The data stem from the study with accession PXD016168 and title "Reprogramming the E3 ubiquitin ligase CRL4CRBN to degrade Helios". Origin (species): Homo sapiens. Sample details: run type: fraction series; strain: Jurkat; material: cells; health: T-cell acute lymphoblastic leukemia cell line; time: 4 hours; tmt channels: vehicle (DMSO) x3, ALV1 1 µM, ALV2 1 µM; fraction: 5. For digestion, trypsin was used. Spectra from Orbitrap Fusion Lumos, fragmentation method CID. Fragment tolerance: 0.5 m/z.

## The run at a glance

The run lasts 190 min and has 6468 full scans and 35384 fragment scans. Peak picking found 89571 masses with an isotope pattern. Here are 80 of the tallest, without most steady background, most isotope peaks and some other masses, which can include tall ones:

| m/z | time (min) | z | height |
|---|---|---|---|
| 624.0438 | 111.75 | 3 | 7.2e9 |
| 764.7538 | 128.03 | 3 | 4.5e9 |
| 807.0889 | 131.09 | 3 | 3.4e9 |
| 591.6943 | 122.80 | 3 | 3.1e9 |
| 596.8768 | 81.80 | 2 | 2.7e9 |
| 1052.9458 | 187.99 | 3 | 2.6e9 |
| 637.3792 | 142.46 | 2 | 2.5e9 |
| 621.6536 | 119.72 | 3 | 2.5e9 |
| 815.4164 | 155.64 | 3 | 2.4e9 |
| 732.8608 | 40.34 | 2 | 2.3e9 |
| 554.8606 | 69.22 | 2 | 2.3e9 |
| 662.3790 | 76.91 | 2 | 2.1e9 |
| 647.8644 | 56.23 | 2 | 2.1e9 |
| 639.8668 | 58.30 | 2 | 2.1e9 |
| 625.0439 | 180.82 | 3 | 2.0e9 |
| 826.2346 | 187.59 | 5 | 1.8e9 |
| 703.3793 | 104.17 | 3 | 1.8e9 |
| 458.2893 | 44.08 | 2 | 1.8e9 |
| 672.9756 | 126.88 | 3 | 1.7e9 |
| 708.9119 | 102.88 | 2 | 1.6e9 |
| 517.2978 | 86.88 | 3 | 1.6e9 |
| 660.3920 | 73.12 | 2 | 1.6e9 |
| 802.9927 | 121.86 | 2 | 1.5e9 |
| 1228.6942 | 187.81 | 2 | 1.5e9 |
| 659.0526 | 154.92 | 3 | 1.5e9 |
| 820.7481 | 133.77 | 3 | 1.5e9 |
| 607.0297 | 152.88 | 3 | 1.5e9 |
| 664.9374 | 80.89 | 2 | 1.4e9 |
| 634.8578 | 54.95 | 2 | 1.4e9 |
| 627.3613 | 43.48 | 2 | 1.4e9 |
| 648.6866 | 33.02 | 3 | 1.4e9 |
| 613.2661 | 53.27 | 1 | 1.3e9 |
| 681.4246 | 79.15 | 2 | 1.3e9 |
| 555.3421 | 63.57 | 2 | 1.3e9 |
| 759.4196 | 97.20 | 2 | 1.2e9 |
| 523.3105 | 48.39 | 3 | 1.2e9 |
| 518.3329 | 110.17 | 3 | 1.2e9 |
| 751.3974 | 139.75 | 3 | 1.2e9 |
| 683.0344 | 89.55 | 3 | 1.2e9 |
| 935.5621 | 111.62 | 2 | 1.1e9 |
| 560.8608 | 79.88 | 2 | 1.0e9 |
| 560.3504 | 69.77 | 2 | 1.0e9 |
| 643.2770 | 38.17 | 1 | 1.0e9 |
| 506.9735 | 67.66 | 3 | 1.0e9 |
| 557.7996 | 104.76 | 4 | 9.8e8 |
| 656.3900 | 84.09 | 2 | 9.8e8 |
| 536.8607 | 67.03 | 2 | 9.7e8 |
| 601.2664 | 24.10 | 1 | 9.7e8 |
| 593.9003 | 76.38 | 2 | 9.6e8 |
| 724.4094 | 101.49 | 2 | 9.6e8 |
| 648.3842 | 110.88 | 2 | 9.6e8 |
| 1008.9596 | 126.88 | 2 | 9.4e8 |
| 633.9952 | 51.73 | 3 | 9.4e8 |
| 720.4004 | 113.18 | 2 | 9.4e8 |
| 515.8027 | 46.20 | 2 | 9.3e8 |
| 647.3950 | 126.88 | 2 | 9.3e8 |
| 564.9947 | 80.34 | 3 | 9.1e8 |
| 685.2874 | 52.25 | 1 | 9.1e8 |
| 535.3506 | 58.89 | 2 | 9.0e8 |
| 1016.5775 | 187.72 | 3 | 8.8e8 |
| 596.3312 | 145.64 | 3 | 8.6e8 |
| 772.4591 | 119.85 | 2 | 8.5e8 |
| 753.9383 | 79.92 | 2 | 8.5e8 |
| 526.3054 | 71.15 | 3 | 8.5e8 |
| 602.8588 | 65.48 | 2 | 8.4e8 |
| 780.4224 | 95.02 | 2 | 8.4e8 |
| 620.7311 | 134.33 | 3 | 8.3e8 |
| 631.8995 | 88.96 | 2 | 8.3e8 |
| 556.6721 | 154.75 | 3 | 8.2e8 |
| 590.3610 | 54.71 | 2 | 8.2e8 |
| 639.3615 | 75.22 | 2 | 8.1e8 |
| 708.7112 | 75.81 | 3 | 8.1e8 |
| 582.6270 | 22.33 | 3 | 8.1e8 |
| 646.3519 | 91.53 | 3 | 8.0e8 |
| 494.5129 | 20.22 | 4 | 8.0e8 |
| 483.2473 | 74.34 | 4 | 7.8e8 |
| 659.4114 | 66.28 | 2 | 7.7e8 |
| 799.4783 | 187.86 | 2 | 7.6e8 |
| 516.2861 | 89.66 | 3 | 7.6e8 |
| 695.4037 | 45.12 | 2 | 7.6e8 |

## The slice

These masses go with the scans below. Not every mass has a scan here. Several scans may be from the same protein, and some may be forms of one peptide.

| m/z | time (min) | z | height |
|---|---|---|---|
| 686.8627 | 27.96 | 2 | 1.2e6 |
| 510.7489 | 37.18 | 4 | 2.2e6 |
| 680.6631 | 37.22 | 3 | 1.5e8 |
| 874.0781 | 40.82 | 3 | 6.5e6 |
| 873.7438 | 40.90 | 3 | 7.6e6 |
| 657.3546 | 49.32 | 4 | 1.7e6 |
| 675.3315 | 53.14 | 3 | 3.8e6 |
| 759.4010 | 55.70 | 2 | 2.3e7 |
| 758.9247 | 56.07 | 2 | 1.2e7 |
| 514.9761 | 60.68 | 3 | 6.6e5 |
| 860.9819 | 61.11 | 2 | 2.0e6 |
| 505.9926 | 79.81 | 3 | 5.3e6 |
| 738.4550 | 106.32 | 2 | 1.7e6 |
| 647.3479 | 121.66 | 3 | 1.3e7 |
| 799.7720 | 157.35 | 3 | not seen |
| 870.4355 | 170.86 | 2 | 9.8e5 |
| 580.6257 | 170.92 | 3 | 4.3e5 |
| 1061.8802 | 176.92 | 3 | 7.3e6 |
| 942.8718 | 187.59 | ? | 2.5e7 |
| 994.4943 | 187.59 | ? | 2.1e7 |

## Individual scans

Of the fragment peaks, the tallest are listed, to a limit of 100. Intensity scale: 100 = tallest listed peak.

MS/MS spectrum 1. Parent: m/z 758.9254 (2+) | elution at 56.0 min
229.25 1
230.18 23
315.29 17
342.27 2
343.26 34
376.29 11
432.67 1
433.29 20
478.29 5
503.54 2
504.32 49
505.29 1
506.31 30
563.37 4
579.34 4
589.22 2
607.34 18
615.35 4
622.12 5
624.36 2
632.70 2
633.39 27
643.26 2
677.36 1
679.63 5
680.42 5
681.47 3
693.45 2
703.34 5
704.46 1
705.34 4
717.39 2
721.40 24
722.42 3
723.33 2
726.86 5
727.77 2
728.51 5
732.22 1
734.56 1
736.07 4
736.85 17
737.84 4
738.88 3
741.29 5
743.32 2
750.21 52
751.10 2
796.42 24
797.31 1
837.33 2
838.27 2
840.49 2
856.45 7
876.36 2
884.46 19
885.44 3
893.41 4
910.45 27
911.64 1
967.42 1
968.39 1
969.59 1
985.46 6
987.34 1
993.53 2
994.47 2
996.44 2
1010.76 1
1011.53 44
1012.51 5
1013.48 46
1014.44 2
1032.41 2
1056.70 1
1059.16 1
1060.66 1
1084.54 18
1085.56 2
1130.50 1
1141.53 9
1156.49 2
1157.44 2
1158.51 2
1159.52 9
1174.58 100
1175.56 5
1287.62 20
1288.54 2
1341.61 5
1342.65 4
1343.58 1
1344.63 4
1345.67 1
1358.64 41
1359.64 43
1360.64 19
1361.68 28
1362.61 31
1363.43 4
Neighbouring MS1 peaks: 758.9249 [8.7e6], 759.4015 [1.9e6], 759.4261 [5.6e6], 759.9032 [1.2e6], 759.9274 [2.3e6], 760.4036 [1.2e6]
Fragment assignments: none
Top candidate: unknown

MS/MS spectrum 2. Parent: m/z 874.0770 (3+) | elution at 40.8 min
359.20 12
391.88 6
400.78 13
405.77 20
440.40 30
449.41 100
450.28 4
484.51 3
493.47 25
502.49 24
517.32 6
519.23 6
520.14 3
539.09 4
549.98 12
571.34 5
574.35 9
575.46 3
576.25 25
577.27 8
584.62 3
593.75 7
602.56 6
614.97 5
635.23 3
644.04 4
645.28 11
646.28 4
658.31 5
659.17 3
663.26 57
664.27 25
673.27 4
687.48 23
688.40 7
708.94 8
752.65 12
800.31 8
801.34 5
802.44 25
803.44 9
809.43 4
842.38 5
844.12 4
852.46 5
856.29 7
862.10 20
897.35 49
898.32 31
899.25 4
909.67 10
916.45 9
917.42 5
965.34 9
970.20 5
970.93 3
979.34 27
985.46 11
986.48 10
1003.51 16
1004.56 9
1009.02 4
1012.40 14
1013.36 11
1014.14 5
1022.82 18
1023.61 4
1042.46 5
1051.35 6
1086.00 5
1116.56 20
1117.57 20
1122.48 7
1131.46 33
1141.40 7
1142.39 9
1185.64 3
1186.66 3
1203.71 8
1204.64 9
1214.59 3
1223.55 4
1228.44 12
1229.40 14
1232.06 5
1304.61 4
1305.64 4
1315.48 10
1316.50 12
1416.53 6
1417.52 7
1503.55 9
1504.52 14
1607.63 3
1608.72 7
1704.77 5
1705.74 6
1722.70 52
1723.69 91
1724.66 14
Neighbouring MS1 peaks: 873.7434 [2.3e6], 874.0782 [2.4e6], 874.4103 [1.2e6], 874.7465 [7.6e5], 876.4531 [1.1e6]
Fragment assignments:
359.20,y3
400.78,y7^2+
449.41,y8^2+
517.32,b3
519.23,y4
571.34,y10^2+
574.35,b4
575.46,b4 13C
576.25,y5
577.27,y5 13C
614.97,y11^2+
645.28,y6-H2O or y18^3+
658.31,y12^2+
663.26,y6
664.27,y6 13C
687.48,b5 or b12-H2O^2+
708.94,y13^2+
752.65,y14^2+
800.31,y7
801.34,y7 13C
802.44,b6
803.44,b6 13C
852.46,y16^2+
862.10,b15^2+
897.35,y8
898.32,y8 13C
909.67,y17^2+
916.45,b7
917.42,b7 13C
979.34,b17^2+
985.46,b8-H2O
1003.51,b8
1004.56,b8 13C
1012.40,y9
1013.36,y9 13C
1116.56,b9
1131.46,b20^2+
1141.40,y10
1185.64,b10-H2O
1186.66,b10-NH3
1203.71,b10
1228.44,y11
1304.61,b11
1305.64,b11 13C
1315.48,y12
1416.53,y13
1503.55,y14
1607.63,b14
1704.77,b15-H2O
1705.74,b15-NH3
1722.70,b15
Top candidate: [TMT6plex]-SSLGLDNSLSTSSEDPHSGC[Carbamidomethyl]PSR as its M+1 isotope (very high)
From: Protein AF-17 (MLLT6, P55198)

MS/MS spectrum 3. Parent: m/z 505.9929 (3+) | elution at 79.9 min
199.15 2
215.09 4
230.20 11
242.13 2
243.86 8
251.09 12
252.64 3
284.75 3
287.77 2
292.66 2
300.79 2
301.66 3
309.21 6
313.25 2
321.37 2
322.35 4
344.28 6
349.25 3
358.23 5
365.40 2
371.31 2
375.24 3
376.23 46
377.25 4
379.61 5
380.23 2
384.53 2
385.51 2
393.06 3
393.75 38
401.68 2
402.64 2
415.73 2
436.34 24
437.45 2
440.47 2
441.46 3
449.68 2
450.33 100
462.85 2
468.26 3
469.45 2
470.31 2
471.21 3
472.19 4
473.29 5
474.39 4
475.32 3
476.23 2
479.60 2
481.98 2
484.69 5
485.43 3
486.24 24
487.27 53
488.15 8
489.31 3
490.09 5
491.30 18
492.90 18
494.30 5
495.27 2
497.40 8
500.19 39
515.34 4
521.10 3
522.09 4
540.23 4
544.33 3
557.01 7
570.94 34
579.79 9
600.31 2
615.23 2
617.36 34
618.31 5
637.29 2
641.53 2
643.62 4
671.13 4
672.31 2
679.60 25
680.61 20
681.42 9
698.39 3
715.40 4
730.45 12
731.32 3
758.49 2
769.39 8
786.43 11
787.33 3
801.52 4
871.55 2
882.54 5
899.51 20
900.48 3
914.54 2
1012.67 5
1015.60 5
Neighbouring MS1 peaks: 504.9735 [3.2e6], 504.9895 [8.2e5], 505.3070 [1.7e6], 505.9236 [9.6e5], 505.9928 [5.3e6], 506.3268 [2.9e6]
Fragment assignments:
251.09,b2^2+
376.23,y1
377.25,y1 13C
393.75,b5^2+
450.33,b6^2+
473.29,a2
486.24,y2-H2O
487.27,y2-NH3
488.15,y2-NH3 13C
500.19,precursor-H2O^3+
570.94,b8^2+
617.36,y3
618.31,y3 13C
715.40,b4
730.45,y4
731.32,y4 13C
769.39,b5-NH3
786.43,b5
787.33,b5 13C
801.52,y5
899.51,b6
900.48,b6 13C
914.54,y6
1012.67,b7
1015.60,y7
Top candidate: [TMT6plex]-RDTLALLQK[TMT6plex] (very high)
From: Coiled-coil domain-containing protein 86 (CCDC86, Q9H6F5)

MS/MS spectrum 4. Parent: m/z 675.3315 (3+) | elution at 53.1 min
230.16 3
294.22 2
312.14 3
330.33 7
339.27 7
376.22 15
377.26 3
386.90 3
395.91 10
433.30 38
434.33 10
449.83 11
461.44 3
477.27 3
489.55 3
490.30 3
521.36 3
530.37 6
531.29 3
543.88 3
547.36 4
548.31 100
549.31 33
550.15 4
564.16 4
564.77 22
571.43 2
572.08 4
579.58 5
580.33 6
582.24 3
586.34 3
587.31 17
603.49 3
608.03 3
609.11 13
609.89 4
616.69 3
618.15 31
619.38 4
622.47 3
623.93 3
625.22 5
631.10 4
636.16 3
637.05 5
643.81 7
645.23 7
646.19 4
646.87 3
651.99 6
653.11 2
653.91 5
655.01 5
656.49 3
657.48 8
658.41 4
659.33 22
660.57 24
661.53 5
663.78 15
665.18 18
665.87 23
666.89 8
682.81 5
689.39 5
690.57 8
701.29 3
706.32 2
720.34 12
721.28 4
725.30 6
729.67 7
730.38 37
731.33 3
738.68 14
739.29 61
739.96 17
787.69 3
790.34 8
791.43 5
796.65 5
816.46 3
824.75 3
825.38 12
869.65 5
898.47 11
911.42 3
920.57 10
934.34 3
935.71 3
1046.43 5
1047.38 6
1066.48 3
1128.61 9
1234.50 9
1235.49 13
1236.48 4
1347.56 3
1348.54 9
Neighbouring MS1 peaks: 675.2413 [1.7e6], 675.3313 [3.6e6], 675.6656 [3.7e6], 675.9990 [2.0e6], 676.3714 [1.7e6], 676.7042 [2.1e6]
Fragment assignments:
376.22,y1
377.26,y1 13C
395.91,y5^2+
433.30,y2
434.33,y2 13C
548.31,y3
549.31,y3 13C
609.11,b11-H2O^2+ or b11-NH3^2+
618.15,b11^2+
645.23,b6
646.19,b6 13C
659.33,y4-H2O
665.18,b12-H2O^2+
739.29,b13^2+
739.96,y11^2+
790.34,y5
1046.43,b9
1234.50,b11
1347.56,b12
Top candidate: GQTC[Carbamidomethyl]VVHYTGMLEDGK[TMT6plex] (very high)
From: Peptidyl-prolyl cis-trans isomerase FKBP1A (FKBP1A, P62942)

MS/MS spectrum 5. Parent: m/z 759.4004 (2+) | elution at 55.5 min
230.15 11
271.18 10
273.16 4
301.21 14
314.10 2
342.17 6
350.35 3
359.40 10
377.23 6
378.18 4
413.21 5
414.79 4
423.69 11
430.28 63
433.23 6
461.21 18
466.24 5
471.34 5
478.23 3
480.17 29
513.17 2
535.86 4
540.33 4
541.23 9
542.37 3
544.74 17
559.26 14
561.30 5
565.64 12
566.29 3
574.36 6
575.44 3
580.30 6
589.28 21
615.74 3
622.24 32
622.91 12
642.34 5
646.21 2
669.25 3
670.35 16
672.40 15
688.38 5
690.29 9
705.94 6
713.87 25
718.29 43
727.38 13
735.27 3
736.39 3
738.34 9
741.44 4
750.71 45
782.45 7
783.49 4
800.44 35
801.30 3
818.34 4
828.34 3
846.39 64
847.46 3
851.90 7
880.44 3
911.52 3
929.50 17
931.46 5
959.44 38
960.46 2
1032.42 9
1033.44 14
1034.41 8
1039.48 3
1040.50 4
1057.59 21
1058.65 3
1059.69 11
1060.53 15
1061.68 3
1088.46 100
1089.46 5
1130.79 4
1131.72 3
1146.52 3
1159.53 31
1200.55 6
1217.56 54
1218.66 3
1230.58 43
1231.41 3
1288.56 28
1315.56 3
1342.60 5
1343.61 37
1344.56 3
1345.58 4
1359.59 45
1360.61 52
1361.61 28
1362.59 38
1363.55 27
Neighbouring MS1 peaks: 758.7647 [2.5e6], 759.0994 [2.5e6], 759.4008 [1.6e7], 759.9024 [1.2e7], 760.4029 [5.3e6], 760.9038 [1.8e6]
Fragment assignments:
271.18,y2-NH3 or y5-H2O^2+
273.16,a1
301.21,b1
342.17,y3-NH3
359.40,y3
413.21,y4-NH3
430.28,y4
433.23,a2
461.21,b2
541.23,y5-H2O
559.26,y5
561.30,a3
589.28,b3
672.40,y6
690.29,a4
718.29,b4
750.71,precursor-H2O^2+
782.45,y7-H2O
800.44,y7
801.30,y7 13C
818.34,a5
828.34,b5-H2O
846.39,b5
847.46,b5 13C
911.52,y8-H2O
929.50,y8
931.46,a6
959.44,b6
960.46,b6 13C
1039.48,y9-H2O
1040.50,y9-NH3
1057.59,y9
1058.65,y9 13C
1060.53,a7
1088.46,b7
1089.46,b7 13C
1159.53,b8
1200.55,y10-NH3
1217.56,y10
1218.66,y10 13C
1230.58,b9
1231.41,b9 13C
1343.61,b10
1344.56,b10 13C
Top candidate: [TMT6plex]-AC[Carbamidomethyl]QEQIEAALR (very high)
From: G1/S-specific cyclin-D3 (CCND3, P30281)

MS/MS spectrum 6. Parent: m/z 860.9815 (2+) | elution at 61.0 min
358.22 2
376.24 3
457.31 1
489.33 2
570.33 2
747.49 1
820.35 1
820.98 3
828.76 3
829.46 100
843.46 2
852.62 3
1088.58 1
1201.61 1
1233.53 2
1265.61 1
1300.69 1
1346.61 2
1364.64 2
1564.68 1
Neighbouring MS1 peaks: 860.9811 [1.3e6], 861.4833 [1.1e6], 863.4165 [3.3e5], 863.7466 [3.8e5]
Fragment assignments:
376.24,y1
457.31,b2
489.33,y2
570.33,b3
747.49,y4
1346.61,y9-NH3
Top candidate: [TMT6plex]-QVLM[Oxidation]QEEEIK[TMT6plex] (high)
From: Pericentrin (PCNT, O95613)

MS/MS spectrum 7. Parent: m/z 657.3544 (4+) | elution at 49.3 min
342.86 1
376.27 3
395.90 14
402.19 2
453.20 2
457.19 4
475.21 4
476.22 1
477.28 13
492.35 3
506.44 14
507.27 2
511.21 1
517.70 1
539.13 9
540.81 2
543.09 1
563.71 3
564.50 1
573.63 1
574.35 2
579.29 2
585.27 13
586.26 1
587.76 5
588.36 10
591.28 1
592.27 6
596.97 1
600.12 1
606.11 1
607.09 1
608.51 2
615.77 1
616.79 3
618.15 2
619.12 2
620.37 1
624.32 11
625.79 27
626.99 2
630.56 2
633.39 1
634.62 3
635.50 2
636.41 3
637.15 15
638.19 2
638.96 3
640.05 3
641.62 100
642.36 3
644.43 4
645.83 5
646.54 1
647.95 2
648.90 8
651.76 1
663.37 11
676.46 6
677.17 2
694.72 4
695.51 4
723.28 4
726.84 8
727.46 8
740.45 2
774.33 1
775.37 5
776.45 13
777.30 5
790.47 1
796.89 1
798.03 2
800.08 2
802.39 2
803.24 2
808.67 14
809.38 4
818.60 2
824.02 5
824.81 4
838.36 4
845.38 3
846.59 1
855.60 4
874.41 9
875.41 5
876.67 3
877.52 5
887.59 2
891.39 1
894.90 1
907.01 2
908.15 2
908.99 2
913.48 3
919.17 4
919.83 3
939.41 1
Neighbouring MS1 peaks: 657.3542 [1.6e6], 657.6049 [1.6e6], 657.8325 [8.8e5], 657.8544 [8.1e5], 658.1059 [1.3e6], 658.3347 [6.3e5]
Fragment assignments:
376.27,y1
395.90,y3^2+
506.44,b7^2+
585.27,y11^3+
775.37,b5
808.67,y10^2+
874.41,b6
875.41,b6 13C
887.59,y4-H2O
Top candidate: [TMT6plex]-GQTC[Carbamidomethyl]VVHYTGM[Oxidation]LEDGK[TMT6plex]K[TMT6plex] (very high)
From: Peptidyl-prolyl cis-trans isomerase FKBP1A (FKBP1A, P62942)

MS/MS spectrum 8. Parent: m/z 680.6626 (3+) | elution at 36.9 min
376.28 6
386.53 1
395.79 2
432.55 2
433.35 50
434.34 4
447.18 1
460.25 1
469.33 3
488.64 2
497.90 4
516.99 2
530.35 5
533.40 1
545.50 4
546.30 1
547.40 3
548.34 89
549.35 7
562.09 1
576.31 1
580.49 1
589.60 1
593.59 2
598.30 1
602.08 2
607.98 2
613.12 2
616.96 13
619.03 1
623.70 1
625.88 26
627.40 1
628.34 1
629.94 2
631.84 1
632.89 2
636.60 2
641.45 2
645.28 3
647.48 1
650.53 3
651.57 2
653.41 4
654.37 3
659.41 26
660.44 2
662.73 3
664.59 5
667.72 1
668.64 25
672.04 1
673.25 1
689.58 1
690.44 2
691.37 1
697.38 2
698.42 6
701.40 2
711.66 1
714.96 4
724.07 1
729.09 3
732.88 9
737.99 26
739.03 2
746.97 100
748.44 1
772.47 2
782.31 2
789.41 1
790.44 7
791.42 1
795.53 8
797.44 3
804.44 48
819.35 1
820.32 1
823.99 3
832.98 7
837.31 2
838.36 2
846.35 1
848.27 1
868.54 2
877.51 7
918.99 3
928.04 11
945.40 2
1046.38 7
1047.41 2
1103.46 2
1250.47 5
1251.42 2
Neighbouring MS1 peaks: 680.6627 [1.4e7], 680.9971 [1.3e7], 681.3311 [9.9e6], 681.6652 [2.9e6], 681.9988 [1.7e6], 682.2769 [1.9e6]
Compared with scan 4, the neutral mass is about 15.99 Da heavier. The peaks in common include that scan's b6, b9, y1, y2, y3, y5 and y5^2+. Moved by the same mass, divided by the ion's charge: that scan's b11 to 1250.47, b11^2+ to 625.88, b13^2+ to 746.97.
Fragment assignments:
376.28,y1
395.79,y5^2+
433.35,y2
434.34,y2 13C
469.33,y6^2+
530.35,y3-H2O
548.34,y3
549.35,y3 13C
616.96,b11-H2O^2+
625.88,b11^2+
629.94,y9^2+
645.28,b6
659.41,y4-H2O
660.44,y4-H2O 13C
698.42,y10^2+
737.99,b13-H2O^2+
746.97,b13^2+
772.47,y5-H2O
782.31,b7
790.44,y5
791.42,y5 13C
795.53,b14-H2O^2+
797.44,y12^2+
804.44,b14^2+
832.98,b15^2+
877.51,y13^2+
928.04,y14^2+
1046.38,b9
1047.41,b9 13C
1103.46,b10
1250.47,b11
1251.42,b11 13C
Top candidate: GQTC[Carbamidomethyl]VVHYTGM[Oxidation]LEDGK[TMT6plex] (very high)
From: Peptidyl-prolyl cis-trans isomerase FKBP1A (FKBP1A, P62942)

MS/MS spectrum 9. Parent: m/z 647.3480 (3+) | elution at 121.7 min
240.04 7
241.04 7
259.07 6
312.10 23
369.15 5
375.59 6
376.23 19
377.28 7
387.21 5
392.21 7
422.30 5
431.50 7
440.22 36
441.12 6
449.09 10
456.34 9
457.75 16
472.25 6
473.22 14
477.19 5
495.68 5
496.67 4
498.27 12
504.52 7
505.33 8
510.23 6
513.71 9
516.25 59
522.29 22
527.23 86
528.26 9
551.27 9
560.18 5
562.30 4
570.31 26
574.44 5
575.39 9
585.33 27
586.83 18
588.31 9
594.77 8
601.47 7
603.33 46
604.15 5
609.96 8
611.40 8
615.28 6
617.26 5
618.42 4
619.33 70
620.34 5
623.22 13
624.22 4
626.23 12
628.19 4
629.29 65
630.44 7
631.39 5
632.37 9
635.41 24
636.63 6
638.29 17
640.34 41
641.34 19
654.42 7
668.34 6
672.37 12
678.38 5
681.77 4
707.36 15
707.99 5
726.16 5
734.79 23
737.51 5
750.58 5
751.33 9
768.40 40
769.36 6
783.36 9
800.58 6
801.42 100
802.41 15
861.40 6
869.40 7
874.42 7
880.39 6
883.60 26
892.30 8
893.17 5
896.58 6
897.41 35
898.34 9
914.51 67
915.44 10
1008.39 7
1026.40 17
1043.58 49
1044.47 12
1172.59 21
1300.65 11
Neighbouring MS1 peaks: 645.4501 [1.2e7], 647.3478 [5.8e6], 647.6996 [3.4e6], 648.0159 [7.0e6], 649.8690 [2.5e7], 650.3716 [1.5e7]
Fragment assignments:
312.10,y2
440.22,y3
441.12,y3 13C
449.09,y7^2+
456.34,b2
457.75,b6^2+
510.23,y4-NH3
522.29,b7^2+
527.23,y4
528.26,y4 13C
570.31,y9^2+
585.33,b3
586.83,b8^2+
623.22,y5-NH3
624.22,y5-NH3 13C
640.34,y5
641.34,y5 13C
654.42,b4-H2O
672.37,b4
678.38,y11^2+
707.36,b10^2+
751.33,y6-NH3 or b11^2+
768.40,y6
769.36,y6 13C
783.36,b5-H2O
801.42,b5
802.41,b5 13C
880.39,y7-NH3
883.60,b13^2+
896.58,b6-H2O
897.41,y7
898.34,y7 13C
914.51,b6
915.44,b6 13C
1026.40,y8
1043.58,b7
1044.47,b7 13C
1172.59,b8
1300.65,b9
Top candidate: [TMT6plex]-ILESELEEQLSQHR (very high)
From: Pericentrin (PCNT, O95613)

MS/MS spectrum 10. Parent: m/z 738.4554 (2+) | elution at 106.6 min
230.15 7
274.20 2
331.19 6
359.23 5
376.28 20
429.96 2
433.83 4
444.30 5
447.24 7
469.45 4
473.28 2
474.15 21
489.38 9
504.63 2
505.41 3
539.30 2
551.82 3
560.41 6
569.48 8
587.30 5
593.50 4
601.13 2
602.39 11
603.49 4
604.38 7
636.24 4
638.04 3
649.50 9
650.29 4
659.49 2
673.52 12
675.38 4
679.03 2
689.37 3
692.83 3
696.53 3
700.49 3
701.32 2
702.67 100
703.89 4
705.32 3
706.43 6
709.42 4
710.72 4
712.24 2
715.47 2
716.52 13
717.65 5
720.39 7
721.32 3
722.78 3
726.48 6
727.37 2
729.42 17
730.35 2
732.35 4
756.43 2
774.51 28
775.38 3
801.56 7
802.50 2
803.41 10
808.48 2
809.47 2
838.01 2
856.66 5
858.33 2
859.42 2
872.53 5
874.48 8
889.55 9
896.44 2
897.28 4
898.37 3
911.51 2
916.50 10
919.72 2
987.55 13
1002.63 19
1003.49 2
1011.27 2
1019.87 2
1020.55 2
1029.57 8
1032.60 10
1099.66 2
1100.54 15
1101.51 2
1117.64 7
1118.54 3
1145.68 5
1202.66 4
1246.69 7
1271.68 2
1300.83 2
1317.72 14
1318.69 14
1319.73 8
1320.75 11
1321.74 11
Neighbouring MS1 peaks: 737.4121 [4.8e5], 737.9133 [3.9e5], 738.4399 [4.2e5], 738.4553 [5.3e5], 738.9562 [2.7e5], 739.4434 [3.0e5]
Fragment assignments:
331.19,b1
359.23,y1-NH3
376.28,y1
444.30,b2
447.24,y2
560.41,y3
604.38,b3
673.52,y4
675.38,b4
726.48,y5-H2O
727.37,y5-H2O 13C
729.42,precursor-H2O^2+
732.35,b5
801.56,y6
802.50,y6 13C
803.41,b6
872.53,y7
916.50,b7
1029.57,b8
1032.60,y8
1100.54,b9
1101.51,b9 13C
1145.68,y9
Top candidate: [TMT6plex]-TIC[Carbamidomethyl]AGALIAK[TMT6plex] (very high)
From: Granzyme A (GZMA, P12544)

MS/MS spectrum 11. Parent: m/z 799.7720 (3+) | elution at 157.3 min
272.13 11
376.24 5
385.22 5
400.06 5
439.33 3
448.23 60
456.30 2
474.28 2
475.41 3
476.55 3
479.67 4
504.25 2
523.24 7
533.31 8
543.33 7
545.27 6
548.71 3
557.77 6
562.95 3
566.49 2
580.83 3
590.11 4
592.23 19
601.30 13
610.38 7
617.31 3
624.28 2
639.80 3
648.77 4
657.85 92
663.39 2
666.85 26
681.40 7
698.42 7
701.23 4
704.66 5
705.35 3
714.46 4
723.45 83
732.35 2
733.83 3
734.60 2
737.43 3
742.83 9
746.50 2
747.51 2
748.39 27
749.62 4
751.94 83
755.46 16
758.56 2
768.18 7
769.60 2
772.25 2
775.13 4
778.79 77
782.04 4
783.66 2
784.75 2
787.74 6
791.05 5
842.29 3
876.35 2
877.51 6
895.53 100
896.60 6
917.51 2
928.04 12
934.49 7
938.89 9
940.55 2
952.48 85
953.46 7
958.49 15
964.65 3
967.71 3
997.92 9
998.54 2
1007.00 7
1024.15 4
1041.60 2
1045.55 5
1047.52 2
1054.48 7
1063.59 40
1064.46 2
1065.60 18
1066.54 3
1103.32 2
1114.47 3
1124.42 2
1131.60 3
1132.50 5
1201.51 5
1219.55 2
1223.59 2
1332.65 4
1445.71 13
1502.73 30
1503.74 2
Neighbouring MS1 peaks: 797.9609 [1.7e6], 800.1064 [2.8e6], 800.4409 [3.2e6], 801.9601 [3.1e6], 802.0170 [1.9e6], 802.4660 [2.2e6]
Fragment assignments:
272.13,y2
385.22,y3
448.23,y9^2+
456.30,y4
533.31,y11^2+
543.33,y5
657.85,b11-H2O^2+
666.85,b11^2+
723.45,b12^2+
742.83,b13-H2O^2+
748.39,b5
751.94,b13^2+
895.53,y9
896.60,y9 13C
928.04,b17^2+
934.49,y10-H2O
940.55,b7-H2O
952.48,y10
953.46,y10 13C
958.49,b7
997.92,b19-H2O^2+
1007.00,b19^2+
1045.55,b8
1063.59,b20^2+
1065.60,y11
1066.54,y11 13C
1132.50,b9
1219.55,b10
1332.65,b11
1445.71,b12
1502.73,b13
1503.74,b13 13C
Top candidate: [TMT6plex]-AVC[Carbamidomethyl]STPLSSSLLGPPGTSALPR (very high)
From: Protein AF-17 (MLLT6, P55198)

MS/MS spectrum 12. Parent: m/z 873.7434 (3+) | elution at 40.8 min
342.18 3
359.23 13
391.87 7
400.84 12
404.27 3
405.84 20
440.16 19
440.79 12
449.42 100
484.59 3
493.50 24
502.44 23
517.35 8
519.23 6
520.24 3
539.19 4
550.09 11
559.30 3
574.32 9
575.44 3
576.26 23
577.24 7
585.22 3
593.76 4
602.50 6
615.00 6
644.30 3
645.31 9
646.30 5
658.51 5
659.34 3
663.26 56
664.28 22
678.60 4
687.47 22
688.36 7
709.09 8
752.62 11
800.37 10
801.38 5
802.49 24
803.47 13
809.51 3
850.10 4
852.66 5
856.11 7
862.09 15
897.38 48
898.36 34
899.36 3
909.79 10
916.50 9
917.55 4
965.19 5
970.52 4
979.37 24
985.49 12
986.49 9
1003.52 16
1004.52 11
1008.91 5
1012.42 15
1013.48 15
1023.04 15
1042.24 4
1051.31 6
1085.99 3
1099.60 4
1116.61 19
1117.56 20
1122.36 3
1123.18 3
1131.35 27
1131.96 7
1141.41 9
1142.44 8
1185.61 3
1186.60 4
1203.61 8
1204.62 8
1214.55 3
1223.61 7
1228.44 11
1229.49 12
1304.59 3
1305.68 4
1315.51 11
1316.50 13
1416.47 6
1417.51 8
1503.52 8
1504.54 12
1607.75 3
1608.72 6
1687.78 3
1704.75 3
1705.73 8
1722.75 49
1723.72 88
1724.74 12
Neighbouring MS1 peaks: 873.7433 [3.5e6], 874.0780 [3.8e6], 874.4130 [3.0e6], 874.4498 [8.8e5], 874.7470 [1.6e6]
Fragment assignments:
342.18,y3-NH3
359.23,y3
400.84,y7^2+
404.27,b2
449.42,y8^2+
517.35,b3
519.23,y4
574.32,b4
575.44,b4 13C
576.26,y5
577.24,y5 13C
645.31,y6-H2O or y18^3+
658.51,y12^2+
663.26,y6
664.28,y6 13C
687.47,b5
688.36,b5 13C
752.62,y14^2+
800.37,y7
801.38,y7 13C
802.49,b6
803.47,b6 13C
862.09,b15^2+
897.38,y8
898.36,y8 13C
916.50,b7
917.55,b7 13C
979.37,b17^2+
985.49,b8-H2O
1003.52,b8
1004.52,b8 13C
1012.42,y9
1116.61,b9
1131.35,b20^2+
1141.41,y10
1142.44,y10 13C
1185.61,b10-H2O
1186.60,b10-NH3
1203.61,b10
1228.44,y11
1304.59,b11
1315.51,y12
1416.47,y13
1503.52,y14
1607.75,b14
1722.75,b15
Top candidate: [TMT6plex]-SSLGLDNSLSTSSEDPHSGC[Carbamidomethyl]PSR (very high)
From: Protein AF-17 (MLLT6, P55198)

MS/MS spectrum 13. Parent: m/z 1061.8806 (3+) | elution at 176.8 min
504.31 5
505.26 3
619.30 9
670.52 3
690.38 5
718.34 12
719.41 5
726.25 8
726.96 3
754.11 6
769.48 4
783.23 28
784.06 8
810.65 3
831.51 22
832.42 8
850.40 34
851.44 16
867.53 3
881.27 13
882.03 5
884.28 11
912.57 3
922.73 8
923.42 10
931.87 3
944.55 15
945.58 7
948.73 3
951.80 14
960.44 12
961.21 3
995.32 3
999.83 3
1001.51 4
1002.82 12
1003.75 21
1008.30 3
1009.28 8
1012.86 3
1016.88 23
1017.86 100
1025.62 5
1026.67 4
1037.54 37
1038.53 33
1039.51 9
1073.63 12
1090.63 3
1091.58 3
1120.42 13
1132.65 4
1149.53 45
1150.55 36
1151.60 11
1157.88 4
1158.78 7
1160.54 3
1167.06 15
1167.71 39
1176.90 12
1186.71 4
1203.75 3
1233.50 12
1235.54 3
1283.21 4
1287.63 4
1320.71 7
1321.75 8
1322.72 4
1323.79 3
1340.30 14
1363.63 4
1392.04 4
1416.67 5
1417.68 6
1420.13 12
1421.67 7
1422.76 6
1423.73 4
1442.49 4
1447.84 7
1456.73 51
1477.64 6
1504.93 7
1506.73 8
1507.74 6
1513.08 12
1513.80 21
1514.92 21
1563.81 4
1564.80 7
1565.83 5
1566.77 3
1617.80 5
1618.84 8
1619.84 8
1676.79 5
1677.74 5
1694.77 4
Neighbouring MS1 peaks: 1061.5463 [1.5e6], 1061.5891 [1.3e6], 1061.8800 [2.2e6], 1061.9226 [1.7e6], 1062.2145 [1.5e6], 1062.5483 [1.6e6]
Fragment assignments:
619.30,b3
718.34,b4
719.41,b4 13C
754.11,y12^2+
810.65,y13^2+
831.51,b5
832.42,b5 13C
850.40,y8
851.44,y8 13C
884.28,y14^2+
944.55,b6
945.58,b6 13C
948.73,y15^2+
1001.51,b7
1003.75,y16-H2O^2+
1017.86,b14^2+
1120.42,y19^2+
1149.53,y11
1150.55,y11 13C
1167.06,b17^2+
1176.90,y20^2+
1233.50,y21^2+
1287.63,b10
1416.67,b11
1417.68,b11 13C
1420.13,y24^2+
1504.93,b24^2+
1506.73,y12
1507.74,y12 13C
1563.81,b12
1676.79,b13
1677.74,b13 13C
Top candidate: [TMT6plex]-DC[Carbamidomethyl]NVILGSAQEFLK[TMT6plex]PSDSFSAGEPR as its M+1 isotope (high) or [TMT6plex]-DC[Carbamidomethyl]NVILGSAQ[Deamidated]EFLK[TMT6plex]PSDSFSAGEPR (very low)
From: N-alpha-acetyltransferase 38, NatC auxiliary subunit (NAA38, Q9BRA0)

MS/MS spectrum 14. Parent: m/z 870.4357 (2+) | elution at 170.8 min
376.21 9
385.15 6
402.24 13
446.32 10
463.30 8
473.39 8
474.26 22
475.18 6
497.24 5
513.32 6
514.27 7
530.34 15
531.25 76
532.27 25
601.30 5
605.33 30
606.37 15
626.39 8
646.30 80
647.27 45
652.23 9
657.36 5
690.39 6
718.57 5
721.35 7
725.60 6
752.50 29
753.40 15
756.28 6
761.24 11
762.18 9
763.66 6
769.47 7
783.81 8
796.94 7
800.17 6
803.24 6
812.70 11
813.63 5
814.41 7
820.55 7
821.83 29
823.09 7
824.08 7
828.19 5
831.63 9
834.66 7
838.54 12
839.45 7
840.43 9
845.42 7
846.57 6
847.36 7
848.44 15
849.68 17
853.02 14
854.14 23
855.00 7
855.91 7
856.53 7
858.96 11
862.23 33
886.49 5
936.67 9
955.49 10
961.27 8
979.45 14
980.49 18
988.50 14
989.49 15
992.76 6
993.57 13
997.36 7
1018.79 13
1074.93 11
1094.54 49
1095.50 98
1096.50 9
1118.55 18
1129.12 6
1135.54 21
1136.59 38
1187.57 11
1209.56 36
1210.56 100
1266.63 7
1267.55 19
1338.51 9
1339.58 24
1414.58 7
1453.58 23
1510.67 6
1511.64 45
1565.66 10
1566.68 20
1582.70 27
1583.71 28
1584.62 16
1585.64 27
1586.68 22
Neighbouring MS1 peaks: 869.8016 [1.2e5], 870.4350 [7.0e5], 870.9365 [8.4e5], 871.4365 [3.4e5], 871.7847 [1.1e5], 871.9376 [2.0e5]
Fragment assignments:
385.15,y3-NH3
402.24,y3
446.32,a2
474.26,b2
475.18,b2 13C
513.32,y4-H2O
514.27,y4-NH3
531.25,y4
532.27,y4 13C
605.33,b3
606.37,b3 13C
646.30,y5
752.50,b4
753.40,b4 13C
761.24,y6
848.44,b5-H2O
856.53,y7-H2O
862.23,precursor-NH3^2+
979.45,b6
988.50,y8
1094.54,b7
1135.54,y9
1209.56,b8
1266.63,y10
1338.51,b9
1565.66,b11
Top candidate: [TMT6plex]-PFMFNLDDENIR (very high)
From: Pleckstrin homology domain-containing family A member 2 (PLEKHA2, Q9HB19)

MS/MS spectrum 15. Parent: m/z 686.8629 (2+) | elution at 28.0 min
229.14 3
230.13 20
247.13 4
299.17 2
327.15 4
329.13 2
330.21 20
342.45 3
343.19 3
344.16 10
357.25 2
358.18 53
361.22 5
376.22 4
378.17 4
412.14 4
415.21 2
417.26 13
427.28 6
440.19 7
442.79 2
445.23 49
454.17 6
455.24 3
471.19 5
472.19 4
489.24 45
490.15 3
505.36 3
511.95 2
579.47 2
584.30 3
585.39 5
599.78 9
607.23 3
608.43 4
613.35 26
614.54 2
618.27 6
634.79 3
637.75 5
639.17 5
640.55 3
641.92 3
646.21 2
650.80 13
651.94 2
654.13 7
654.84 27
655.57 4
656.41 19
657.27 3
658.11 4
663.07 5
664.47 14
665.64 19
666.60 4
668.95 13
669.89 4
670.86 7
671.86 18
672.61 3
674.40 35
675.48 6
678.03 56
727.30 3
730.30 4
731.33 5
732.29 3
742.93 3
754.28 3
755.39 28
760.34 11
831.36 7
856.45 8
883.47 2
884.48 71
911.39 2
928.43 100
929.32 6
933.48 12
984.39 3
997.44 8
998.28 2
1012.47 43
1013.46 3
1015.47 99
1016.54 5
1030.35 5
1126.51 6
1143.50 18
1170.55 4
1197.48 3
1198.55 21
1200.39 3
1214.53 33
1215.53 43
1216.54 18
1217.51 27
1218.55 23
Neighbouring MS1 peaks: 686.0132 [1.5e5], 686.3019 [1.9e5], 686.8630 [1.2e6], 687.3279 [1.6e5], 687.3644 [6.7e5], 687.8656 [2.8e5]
Fragment assignments:
330.21,a1
343.19,y2-H2O
344.16,y2-NH3
358.18,b1
361.22,y2
417.26,a2
427.28,b2-H2O
445.23,b2
471.19,y3-H2O
489.24,y3
490.15,y3 13C
585.39,a4
613.35,b4
614.54,b4 13C
618.27,y4
656.41,a5
678.03,precursor-H2O^2+
755.39,b6
760.34,y6
831.36,y7
856.45,a7
884.48,b7
911.39,y8-NH3
928.43,y8
929.32,y8 13C
997.44,y9-H2O
998.28,y9-H2O 13C
1012.47,b8
1013.46,b8 13C
1015.47,y9
1016.54,y9 13C
1170.55,a9
1198.55,b9
Top candidate: [TMT6plex]-QSPAAAEQWR (very high)
From: Pericentrin (PCNT, O95613)

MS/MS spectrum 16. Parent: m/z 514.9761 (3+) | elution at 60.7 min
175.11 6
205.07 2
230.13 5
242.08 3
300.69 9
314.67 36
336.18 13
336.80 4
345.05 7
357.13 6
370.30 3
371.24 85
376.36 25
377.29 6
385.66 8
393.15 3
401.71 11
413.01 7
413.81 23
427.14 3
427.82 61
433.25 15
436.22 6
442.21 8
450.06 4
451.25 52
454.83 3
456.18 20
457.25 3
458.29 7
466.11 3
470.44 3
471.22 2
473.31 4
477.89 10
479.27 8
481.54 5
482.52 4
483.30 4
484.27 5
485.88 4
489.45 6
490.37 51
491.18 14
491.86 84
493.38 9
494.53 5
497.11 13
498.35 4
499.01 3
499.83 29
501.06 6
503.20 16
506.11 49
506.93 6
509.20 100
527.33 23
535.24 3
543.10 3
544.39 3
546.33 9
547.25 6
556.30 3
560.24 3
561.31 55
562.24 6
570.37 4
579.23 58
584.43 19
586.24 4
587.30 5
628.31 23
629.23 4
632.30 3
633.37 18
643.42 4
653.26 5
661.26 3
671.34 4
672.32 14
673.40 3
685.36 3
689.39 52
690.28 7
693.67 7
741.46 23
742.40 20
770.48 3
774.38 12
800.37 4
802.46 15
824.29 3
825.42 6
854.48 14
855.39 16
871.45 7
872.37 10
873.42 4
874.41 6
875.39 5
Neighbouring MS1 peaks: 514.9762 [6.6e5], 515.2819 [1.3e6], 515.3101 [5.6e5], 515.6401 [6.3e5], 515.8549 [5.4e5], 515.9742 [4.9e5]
Fragment assignments:
314.67,b3^2+
371.24,b4^2+
376.36,y1
377.29,y1 13C
401.71,y5^2+
427.82,b5^2+
458.29,y6^2+
490.37,y2
491.86,b6^2+
509.20,precursor-H2O^3+
561.31,y3
562.24,y3 13C
584.43,b8^2+
628.31,b3
629.23,b3 13C
672.32,y4-NH3
673.40,y4-NH3 13C
689.39,y4
690.28,y4 13C
741.46,b4
802.46,y5
854.48,b5
Top candidate: [TMT6plex]-NFHLIQANK[TMT6plex] (very high)
From: Mesoderm induction early response protein 2 (MIER2, Q8N344)

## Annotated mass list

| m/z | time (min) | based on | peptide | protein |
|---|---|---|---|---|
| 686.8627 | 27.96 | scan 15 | [TMT6plex]-QSPAAAEQWR | PCNT |
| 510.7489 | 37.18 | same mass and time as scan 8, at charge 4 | GQTC[Carbamidomethyl]VVHYTGM[Oxidation]LEDGK[TMT6plex] | FKBP1A |
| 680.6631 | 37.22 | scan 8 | GQTC[Carbamidomethyl]VVHYTGM[Oxidation]LEDGK[TMT6plex] | FKBP1A |
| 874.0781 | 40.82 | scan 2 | [TMT6plex]-SSLGLDNSLSTSSEDPHSGC[Carbamidomethyl]PSR as its M+1 isotope | MLLT6 |
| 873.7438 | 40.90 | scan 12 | [TMT6plex]-SSLGLDNSLSTSSEDPHSGC[Carbamidomethyl]PSR | MLLT6 |
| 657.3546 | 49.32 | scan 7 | [TMT6plex]-GQTC[Carbamidomethyl]VVHYTGM[Oxidation]LEDGK[TMT6plex]K[TMT6plex] | FKBP1A |
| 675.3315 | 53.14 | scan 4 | GQTC[Carbamidomethyl]VVHYTGMLEDGK[TMT6plex] | FKBP1A |
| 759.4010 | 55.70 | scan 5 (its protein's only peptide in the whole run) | [TMT6plex]-AC[Carbamidomethyl]QEQIEAALR | CCND3 (rests on one peptide) |
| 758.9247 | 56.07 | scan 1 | unknown | - |
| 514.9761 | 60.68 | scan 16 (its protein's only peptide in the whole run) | [TMT6plex]-NFHLIQANK[TMT6plex] | MIER2 (rests on one peptide) |
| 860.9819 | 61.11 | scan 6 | [TMT6plex]-QVLM[Oxidation]QEEEIK[TMT6plex] | PCNT |
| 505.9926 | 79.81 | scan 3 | [TMT6plex]-RDTLALLQK[TMT6plex] | CCDC86 |
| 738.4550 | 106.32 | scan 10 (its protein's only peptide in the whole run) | [TMT6plex]-TIC[Carbamidomethyl]AGALIAK[TMT6plex] | GZMA (rests on one peptide) |
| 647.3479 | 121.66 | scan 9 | [TMT6plex]-ILESELEEQLSQHR | PCNT |
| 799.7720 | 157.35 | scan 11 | [TMT6plex]-AVC[Carbamidomethyl]STPLSSSLLGPPGTSALPR | MLLT6 |
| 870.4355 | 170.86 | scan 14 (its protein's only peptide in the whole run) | [TMT6plex]-PFMFNLDDENIR | PLEKHA2 (rests on one peptide) |
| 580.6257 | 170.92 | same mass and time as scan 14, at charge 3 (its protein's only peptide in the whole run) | [TMT6plex]-PFMFNLDDENIR | PLEKHA2 (rests on one peptide) |
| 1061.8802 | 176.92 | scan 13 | [TMT6plex]-DC[Carbamidomethyl]NVILGSAQEFLK[TMT6plex]PSDSFSAGEPR as its M+1 isotope | NAA38 |
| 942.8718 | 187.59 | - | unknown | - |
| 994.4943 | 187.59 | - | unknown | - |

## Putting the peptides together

- Scans 2, 11 and 12: 2 peptides of Protein AF-17 (MLLT6, P55198). These scans cover residues 569-590 and 801-823 of its 1093 residues.
- Scans 4, 7 and 8: 2 peptides of Peptidyl-prolyl cis-trans isomerase FKBP1A (FKBP1A, P62942). These scans cover residues 20-36 of its 108 residues.
- Scans 6, 9 and 15: 3 peptides of Pericentrin (PCNT, O95613). These scans cover residues 1438-1451, 1556-1565 and 2899-2908 of its 3336 residues.